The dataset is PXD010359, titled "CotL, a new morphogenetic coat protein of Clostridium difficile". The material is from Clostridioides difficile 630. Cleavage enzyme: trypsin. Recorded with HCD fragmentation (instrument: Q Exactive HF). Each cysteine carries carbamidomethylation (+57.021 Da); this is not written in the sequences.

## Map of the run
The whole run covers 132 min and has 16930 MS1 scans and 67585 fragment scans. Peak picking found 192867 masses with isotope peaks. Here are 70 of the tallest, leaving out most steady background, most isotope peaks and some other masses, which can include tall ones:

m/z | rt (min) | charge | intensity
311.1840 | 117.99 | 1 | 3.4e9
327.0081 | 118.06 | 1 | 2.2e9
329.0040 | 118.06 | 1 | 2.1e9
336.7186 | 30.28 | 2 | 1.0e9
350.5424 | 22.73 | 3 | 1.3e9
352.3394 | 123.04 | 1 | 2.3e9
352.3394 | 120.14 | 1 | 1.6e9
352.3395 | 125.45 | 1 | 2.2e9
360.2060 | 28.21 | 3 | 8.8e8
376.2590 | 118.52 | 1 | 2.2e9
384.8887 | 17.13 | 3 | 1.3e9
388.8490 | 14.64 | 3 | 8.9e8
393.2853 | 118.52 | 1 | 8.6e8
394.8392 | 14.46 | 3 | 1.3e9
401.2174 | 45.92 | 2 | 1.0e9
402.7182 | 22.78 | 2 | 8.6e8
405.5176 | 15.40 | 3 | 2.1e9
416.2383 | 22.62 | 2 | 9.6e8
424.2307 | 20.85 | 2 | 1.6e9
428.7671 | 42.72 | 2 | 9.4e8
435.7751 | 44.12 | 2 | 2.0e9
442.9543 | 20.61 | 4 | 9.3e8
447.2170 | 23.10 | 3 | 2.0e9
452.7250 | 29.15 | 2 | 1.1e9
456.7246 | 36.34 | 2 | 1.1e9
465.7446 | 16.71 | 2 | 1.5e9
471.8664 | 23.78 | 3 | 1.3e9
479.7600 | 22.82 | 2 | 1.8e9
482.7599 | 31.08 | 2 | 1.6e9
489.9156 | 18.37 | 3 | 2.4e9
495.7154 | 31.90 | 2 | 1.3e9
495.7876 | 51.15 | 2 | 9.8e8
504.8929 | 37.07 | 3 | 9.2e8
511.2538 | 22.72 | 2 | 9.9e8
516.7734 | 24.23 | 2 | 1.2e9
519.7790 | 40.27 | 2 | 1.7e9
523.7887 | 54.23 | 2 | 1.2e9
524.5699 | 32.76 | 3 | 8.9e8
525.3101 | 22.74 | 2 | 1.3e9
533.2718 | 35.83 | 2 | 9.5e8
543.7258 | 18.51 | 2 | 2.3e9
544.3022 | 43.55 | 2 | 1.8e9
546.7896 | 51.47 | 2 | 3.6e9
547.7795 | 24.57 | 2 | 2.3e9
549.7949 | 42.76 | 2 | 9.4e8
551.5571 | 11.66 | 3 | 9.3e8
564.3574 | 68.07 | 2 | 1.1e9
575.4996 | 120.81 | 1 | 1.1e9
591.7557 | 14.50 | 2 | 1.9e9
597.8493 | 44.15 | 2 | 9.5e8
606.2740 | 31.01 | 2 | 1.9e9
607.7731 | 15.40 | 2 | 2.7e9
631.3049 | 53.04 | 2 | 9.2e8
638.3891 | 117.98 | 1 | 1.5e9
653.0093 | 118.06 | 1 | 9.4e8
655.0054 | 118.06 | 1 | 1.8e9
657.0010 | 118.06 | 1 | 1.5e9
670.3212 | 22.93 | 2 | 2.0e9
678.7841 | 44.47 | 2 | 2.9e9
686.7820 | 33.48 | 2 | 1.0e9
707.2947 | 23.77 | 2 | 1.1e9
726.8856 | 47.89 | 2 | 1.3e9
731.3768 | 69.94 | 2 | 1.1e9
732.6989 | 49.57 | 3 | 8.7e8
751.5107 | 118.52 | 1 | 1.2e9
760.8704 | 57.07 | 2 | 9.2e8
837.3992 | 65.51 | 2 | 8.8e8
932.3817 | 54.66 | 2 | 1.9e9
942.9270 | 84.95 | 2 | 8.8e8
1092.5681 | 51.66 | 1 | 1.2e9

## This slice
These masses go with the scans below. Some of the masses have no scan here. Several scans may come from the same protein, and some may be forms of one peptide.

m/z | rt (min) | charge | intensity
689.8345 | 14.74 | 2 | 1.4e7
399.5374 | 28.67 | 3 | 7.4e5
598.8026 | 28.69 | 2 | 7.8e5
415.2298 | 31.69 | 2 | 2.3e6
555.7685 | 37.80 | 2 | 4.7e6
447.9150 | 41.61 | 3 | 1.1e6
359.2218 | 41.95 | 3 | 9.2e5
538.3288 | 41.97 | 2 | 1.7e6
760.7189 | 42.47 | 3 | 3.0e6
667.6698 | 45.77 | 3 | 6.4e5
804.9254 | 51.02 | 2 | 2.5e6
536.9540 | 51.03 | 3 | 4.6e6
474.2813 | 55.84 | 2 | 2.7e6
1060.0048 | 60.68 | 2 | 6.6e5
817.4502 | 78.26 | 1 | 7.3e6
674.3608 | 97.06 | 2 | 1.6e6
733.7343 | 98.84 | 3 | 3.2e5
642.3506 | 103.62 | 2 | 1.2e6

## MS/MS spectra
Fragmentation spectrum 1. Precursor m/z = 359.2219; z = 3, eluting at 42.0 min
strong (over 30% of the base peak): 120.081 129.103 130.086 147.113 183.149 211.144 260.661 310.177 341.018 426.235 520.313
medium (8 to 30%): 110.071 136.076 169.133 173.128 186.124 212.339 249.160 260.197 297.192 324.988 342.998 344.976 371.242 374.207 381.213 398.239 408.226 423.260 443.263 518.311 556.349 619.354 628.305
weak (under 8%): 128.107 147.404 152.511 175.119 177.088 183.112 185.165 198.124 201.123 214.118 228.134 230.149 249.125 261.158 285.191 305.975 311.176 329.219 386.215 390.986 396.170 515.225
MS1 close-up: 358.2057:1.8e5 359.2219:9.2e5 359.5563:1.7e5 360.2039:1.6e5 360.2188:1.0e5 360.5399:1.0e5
Shortlist:
- KTVNLPIYK (confidence 0.99)
Source protein: CRISPR-associated Cas3 family helicase (CD630_29780, Q184G8)
Marked peaks: y1 (147.11); y2 (310.18); y3 (423.26); y4 (520.31); y4(2+) (260.66); b2 (230.15); b3 (329.22); b4 (443.26); b5 (556.35); y1-18 (129.10); y1-17 (130.09); b4-17 (426.24); internal-PIY (374.21); imm Y (136.08)

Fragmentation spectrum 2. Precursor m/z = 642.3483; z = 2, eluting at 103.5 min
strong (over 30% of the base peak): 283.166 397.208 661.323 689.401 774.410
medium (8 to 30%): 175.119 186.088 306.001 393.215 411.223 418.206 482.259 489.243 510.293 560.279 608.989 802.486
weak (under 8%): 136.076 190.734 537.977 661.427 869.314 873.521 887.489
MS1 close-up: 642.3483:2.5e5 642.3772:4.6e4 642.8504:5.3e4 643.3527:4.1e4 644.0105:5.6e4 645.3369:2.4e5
Shortlist: none found

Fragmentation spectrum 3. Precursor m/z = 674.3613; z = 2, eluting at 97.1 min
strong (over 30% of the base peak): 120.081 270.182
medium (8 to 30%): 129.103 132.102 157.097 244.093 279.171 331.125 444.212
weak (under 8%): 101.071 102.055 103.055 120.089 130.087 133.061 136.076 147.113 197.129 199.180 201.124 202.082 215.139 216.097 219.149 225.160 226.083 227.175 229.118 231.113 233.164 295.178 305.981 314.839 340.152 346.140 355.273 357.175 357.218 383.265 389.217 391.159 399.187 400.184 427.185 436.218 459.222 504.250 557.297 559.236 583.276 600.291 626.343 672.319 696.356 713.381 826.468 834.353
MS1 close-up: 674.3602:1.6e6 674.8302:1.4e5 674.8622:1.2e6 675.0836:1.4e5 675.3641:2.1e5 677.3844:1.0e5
Shortlist:
- GVLISNEIDQFI (confidence 0.95)
Source protein: CRISPR-associated Cas3 family helicase (CD630_29780, Q184G8)
Marked peaks: y1 (132.10); y2 (279.17); b2 (157.10); b3 (270.18); b4 (383.27); b7 (713.38); b8 (826.47); y3-18 (389.22); y4-18 (504.25); b7-17 (696.36); a2 (129.10); a4 (355.27); internal-LI-28 (199.18); internal-IS (201.12); internal-SN (202.08); internal-NE-28 (216.10); internal-NE-18 (226.08); internal-LI (227.18); internal-ID (229.12); internal-NE (244.09); internal-SNE (331.13); internal-NEI (357.18); internal-DQF (391.16); internal-ISNE (444.21); imm Q (101.07); imm E (102.06); imm F (120.08)

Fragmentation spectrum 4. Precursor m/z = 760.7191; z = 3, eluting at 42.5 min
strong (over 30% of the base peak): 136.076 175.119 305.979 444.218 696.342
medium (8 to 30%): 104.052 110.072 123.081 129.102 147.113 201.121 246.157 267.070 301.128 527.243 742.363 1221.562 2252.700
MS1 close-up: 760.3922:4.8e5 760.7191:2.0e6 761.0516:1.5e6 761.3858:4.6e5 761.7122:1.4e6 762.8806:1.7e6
Shortlist: unassigned

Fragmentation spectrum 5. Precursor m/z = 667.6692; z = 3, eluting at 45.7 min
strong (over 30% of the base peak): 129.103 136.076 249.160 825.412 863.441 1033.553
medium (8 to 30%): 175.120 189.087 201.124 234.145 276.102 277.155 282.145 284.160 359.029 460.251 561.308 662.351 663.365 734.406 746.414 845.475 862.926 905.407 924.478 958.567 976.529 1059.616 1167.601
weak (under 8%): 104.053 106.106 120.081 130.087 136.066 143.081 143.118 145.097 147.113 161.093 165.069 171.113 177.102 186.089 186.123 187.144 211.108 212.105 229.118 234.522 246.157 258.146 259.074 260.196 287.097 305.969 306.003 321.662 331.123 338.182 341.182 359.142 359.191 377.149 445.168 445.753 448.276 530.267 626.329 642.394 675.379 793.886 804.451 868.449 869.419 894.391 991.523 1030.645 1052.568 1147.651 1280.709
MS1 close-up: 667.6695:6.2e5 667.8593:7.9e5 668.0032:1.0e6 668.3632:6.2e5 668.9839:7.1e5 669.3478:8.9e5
Shortlist:
- YLSNENIDKVYTTPSTR (confidence 0.99)
Source protein: Cobalamin biosynthesis phosphoglycerate mutase CobC (cobC, Q180T3)
Marked peaks: y1 (175.12); y4 (460.25); y6 (662.35); y7 (825.41); y8 (924.48); y9 (1052.57); y10 (1167.60); y15(2+) (862.93); b2 (277.16); a2 (249.16); internal-SNE (331.12); internal-SNEN (445.17); imm Y (136.08)
Likely co-fragmented peptide: M[Oxidation]QTLVANSSVIR/2 at m/z 667.86, with b2 (276.10); b3 (377.15); y6 (675.38); y7 (746.41); y9 (958.57); y10 (1059.62)

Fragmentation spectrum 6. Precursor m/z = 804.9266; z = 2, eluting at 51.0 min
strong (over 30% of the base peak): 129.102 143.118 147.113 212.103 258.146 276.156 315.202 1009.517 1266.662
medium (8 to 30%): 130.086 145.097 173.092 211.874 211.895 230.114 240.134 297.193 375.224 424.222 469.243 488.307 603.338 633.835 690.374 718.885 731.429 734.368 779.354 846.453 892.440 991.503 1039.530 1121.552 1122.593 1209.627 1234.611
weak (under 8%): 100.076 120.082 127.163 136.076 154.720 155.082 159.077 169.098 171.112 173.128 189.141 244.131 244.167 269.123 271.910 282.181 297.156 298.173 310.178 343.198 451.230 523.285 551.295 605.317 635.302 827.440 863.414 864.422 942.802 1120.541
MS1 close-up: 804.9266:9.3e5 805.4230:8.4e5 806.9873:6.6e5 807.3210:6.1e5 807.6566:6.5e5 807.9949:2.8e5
Shortlist:
- ATGIGSIYDKDIVEK (confidence 0.99)
Source protein: CRISPR-associated Cas3 family helicase (CD630_29780, Q184G8)
Marked peaks: y1 (147.11); y2 (276.16); y3 (375.22); y4 (488.31); y5 (603.34); y6 (731.43); y7 (846.45); y8 (1009.52); y9 (1122.59); y10 (1209.63); y10(2+) (605.32); y11 (1266.66); y11(2+) (633.84); y12(2+) (690.37); y13(2+) (718.89); b2 (173.09); b3 (230.11); b4 (343.20); b11 (1121.55); b12 (1234.61); y1-18 (129.10); y1-17 (130.09); y2-18 (258.15); y8-18 (991.50); b2-18 (155.08); b3-18 (212.10); b6-18 (469.24); a2 (145.10); a4 (315.20); internal-GI-28 (143.12); internal-TG (159.08); internal-GI (171.11); internal-DK (244.13); imm Y (136.08)

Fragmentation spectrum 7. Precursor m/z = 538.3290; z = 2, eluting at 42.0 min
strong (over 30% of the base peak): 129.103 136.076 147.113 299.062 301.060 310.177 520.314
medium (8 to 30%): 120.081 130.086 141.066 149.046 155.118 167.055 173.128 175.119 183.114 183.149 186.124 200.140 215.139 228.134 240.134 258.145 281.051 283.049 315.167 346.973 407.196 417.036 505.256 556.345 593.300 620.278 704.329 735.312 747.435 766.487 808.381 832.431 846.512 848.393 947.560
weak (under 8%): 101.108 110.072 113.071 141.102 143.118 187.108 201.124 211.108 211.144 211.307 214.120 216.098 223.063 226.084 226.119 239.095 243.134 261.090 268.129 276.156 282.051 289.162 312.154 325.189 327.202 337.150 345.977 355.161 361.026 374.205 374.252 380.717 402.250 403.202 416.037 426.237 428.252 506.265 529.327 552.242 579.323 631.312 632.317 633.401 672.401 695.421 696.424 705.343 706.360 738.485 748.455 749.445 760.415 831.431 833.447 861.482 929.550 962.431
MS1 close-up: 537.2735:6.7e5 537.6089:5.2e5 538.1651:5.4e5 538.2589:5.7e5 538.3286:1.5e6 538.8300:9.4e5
Same neutral mass as scan 1, in a different charge state and at about the same time. The peaks in common include scan 1's b5, y1, y2 and y4.
Shortlist:
- KTVNLPIYK (confidence 0.99)
Source protein: CRISPR-associated Cas3 family helicase (CD630_29780, Q184G8)
Marked peaks: y1 (147.11); y2 (310.18); y4 (520.31); y5 (633.40); y6 (747.44); y7 (846.51); y8 (947.56); b5 (556.35); b6(2+) (327.20); b7 (766.49); b8 (929.55); y1-18 (129.10); y1-17 (130.09); b4-17 (426.24); a1 (101.11); a7 (738.49); parent-18(2+) (529.33); internal-TVN (315.17); internal-NLP (325.19); internal-TVNL (428.25); imm Y (136.08)

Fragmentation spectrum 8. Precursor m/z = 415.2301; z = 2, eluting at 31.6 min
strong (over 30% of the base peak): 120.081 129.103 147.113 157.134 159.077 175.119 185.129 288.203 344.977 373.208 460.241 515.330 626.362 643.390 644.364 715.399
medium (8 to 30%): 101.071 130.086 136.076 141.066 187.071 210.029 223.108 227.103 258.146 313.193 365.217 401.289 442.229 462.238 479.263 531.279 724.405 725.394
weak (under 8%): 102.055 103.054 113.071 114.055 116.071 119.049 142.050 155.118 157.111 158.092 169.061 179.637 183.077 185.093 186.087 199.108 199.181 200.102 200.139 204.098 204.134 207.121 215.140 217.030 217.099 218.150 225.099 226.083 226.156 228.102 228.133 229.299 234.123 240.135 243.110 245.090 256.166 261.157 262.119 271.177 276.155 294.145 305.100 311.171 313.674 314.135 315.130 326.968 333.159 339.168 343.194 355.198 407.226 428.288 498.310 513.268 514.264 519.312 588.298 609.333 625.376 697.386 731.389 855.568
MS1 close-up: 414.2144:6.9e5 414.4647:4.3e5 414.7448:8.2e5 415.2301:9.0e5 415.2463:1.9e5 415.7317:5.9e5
Shortlist:
- DAQNILR (confidence 0.98)
Source protein: CRISPR-associated Cas3 family helicase (CD630_29780, Q184G8)
Marked peaks: y1 (175.12); y2 (288.20); y3 (401.29); y4 (515.33); y5 (643.39); b2 (187.07); b3 (315.13); y1-17 (158.09); y2-17 (271.18); y5-17 (626.36); b2-18 (169.06); a2 (159.08); imm Q (101.07)

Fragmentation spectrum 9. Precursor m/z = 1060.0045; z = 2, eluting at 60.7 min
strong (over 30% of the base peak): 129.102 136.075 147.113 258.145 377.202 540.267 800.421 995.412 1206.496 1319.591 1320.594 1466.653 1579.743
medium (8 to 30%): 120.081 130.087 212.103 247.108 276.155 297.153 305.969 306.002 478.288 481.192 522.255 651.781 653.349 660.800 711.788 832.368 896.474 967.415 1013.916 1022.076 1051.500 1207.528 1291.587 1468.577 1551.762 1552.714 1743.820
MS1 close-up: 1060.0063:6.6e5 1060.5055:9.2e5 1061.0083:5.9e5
Shortlist:
- SREYEENSPNIFIYTEK (confidence 0.99)
Source protein: CRISPR-associated Cas3 family helicase (CD630_29780, Q184G8)
Marked peaks: y1 (147.11); y2 (276.16); y3 (377.20); y4 (540.27); y5 (653.35); y6 (800.42); b8 (995.41); b10 (1206.50); b11 (1319.59); b12 (1466.65); b13 (1579.74); y1-18 (129.10); y1-17 (130.09); y2-18 (258.15); y4-18 (522.26); y7-17 (896.47); b11-17(2+) (651.78); a8 (967.42); a11 (1291.59); parent-17(2+) (1051.50); internal-PN (212.10); imm F (120.08); imm Y (136.08); b11 M+1 (1320.59)

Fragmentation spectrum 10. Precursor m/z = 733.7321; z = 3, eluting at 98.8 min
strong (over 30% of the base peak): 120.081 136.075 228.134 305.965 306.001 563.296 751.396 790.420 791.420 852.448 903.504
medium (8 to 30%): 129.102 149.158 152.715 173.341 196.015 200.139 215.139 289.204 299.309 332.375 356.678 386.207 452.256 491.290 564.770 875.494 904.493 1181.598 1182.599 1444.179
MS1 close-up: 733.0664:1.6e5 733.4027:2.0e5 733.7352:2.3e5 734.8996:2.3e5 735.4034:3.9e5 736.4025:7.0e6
Shortlist:
- RFTSALNILDTITPYSLGSK isolated at M+2 (confidence 0.90)
Source protein: CRISPR-associated Cas3 family helicase (CD630_29780, Q184G8)
Marked peaks: y5 (491.29); y7 (751.40); y8 (852.45); y11 (1181.60); b5 (563.30); b7 (790.42); b8 (903.50); b8(2+) (452.26); y1-18 (129.10); internal-LN-28 (200.14); internal-TI (215.14); internal-LN (228.13); imm F (120.08); imm Y (136.08); b7 M+1 (791.42); y11 M+1 (1182.60)

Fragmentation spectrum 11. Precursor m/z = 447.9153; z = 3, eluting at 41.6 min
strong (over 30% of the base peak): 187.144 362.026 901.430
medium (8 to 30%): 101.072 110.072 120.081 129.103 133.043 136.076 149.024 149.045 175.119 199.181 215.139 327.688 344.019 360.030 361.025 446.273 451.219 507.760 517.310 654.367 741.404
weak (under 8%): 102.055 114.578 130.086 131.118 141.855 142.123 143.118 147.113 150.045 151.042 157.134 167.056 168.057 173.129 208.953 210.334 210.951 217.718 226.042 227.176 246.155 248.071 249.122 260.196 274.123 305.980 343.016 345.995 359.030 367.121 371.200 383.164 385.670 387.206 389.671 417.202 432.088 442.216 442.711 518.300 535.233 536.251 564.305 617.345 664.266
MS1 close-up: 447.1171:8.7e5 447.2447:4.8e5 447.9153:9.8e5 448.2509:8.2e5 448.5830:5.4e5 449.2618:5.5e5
Shortlist:
- TILICSHAGTIR (confidence 0.99)
Source protein: Cobalamin biosynthesis phosphoglycerate mutase CobC (cobC, Q180T3)
Marked peaks: y1 (175.12); y4 (446.27); y5 (517.31); y6 (654.37); y6(2+) (327.69); y7 (741.40); y7(2+) (371.20); y8 (901.43); y8(2+) (451.22); y9(2+) (507.76); y10(2+) (564.31); b2 (215.14); y8-18(2+) (442.22); y8-17(2+) (442.71); a2 (187.14); internal-IL-28 (199.18); internal-IL (227.18); internal-CS (248.07); internal-IC (274.12); internal-LIC (387.21); imm H (110.07); imm C(cam) (133.04)

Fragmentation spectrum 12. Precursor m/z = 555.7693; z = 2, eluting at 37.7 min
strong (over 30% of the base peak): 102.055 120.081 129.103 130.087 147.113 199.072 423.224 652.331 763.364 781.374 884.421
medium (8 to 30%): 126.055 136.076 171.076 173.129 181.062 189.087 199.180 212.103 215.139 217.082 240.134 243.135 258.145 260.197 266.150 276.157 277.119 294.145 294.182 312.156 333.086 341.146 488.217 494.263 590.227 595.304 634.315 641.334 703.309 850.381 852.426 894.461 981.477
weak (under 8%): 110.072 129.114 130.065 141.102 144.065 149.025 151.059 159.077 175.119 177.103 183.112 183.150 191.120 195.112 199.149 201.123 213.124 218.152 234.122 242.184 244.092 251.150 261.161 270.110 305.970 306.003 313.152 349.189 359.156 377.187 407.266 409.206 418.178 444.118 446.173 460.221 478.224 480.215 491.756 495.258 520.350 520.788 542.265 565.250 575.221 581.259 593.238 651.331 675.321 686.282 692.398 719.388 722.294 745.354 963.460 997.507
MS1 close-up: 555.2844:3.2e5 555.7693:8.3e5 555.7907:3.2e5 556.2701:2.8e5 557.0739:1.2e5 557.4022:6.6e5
Shortlist:
- ESLEGTAFEK (confidence 0.99)
Source protein: CRISPR-associated Cas3 family helicase (CD630_29780, Q184G8)
Marked peaks: y1 (147.11); y2 (276.16); y3 (423.22); y4 (494.26); y5 (595.30); y6 (652.33); y7 (781.37); y8 (894.46); b2 (217.08); y1-18 (129.10); y1-17 (130.09); y2-18 (258.15); y6-18 (634.32); y7-18 (763.36); b2-18 (199.07); b3-18 (312.16); a1 (102.06); a2 (189.09); internal-GT (159.08); internal-SL-28 (173.13); internal-SL-18 (183.11); internal-SL (201.12); internal-LE-28 (215.14); internal-LE (243.14); internal-FE (277.12); internal-EGTA (359.16); imm F (120.08)

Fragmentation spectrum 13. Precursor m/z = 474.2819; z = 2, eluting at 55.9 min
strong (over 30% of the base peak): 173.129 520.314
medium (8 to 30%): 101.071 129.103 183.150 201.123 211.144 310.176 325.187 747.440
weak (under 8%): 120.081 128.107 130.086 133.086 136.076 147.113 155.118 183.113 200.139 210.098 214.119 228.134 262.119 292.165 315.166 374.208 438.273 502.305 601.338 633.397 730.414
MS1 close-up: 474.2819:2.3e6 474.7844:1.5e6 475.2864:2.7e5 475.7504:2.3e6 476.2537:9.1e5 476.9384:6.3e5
Against scan 7, the neutral mass is about 128.09 Da lighter. The peaks in common include scan 7's y1, y2, y4, y5 and y6.
Shortlist:
- TVNLPIYK (confidence 0.99)
Source protein: CRISPR-associated Cas3 family helicase (CD630_29780, Q184G8)
Marked peaks: y1 (147.11); y2 (310.18); y4 (520.31); y5 (633.40); y6 (747.44); b2 (201.12); b3 (315.17); y1-18 (129.10); y1-17 (130.09); y2-18 (292.17); y4-18 (502.31); y6-17 (730.41); b2-18 (183.11); a2 (173.13); internal-LP-28 (183.15); internal-NL-28 (200.14); internal-LP (211.14); internal-VN (214.12); internal-NL (228.13); internal-NLP (325.19); internal-PIY (374.21); internal-NLPI (438.27); imm Y (136.08)

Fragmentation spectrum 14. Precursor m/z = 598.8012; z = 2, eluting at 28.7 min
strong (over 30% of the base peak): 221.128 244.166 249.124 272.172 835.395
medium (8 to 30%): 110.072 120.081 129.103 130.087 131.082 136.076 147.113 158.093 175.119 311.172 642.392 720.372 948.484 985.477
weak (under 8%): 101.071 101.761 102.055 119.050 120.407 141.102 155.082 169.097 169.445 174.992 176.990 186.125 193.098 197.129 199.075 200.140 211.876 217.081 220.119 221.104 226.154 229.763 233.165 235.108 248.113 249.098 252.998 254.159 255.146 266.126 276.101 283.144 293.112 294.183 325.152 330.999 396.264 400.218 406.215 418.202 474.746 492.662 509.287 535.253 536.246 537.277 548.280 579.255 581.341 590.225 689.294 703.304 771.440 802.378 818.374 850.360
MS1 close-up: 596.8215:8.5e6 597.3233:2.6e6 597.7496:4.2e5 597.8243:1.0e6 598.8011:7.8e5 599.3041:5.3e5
Shortlist:
- TFIN[Deamidated]GKECVK (confidence 0.99)
Source protein: CRISPR-associated Cas3 family helicase (CD630_29780, Q184G8)
Marked peaks: y1 (147.11); y3 (406.22); y4 (535.25); y6 (720.37); y7 (835.40); y7(2+) (418.20); y8 (948.48); y8(2+) (474.75); y9(2+) (548.28); b2 (249.12); y1-18 (129.10); y1-17 (130.09); y7-17 (818.37); a2 (221.13); imm E (102.06); imm F (120.08)

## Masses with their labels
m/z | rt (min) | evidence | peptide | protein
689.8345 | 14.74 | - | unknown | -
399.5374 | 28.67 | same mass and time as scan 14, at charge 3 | TFIN[Deamidated]GKECVK | CRISPR-associated Cas3 family helicase (Q184G8)
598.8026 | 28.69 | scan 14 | TFIN[Deamidated]GKECVK | CRISPR-associated Cas3 family helicase (Q184G8)
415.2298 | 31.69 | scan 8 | DAQNILR | CRISPR-associated Cas3 family helicase (Q184G8)
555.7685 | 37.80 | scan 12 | ESLEGTAFEK | CRISPR-associated Cas3 family helicase (Q184G8)
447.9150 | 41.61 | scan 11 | TILICSHAGTIR | cobC
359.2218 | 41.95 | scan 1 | KTVNLPIYK | CRISPR-associated Cas3 family helicase (Q184G8)
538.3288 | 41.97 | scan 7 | KTVNLPIYK | CRISPR-associated Cas3 family helicase (Q184G8)
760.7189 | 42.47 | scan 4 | unknown | -
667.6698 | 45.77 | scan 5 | YLSNENIDKVYTTPSTR | cobC
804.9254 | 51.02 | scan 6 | ATGIGSIYDKDIVEK | CRISPR-associated Cas3 family helicase (Q184G8)
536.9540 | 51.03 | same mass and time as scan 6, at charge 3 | ATGIGSIYDKDIVEK | CRISPR-associated Cas3 family helicase (Q184G8)
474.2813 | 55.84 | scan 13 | TVNLPIYK | CRISPR-associated Cas3 family helicase (Q184G8)
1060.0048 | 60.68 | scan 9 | SREYEENSPNIFIYTEK | CRISPR-associated Cas3 family helicase (Q184G8)
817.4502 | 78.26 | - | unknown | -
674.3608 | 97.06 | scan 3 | GVLISNEIDQFI | CRISPR-associated Cas3 family helicase (Q184G8)
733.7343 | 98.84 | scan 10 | RFTSALNILDTITPYSLGSK isolated at M+2 | CRISPR-associated Cas3 family helicase (Q184G8)
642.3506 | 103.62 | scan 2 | unknown | -

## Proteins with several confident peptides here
- Scans 1, 3, 6, 7, 8, 9, 10, 12, 13 and 14: 9 peptides of CRISPR-associated Cas3 family helicase (CD630_29780, Q184G8). These scans cover residues 556-587, 594-603, 620-656, 716-724 and 762-773 of its 773 residues.
- Scans 5 and 11: 2 peptides of Cobalamin biosynthesis phosphoglycerate mutase CobC (cobC, Q180T3). These scans cover residues 42-58 and 148-159 of its 204 residues.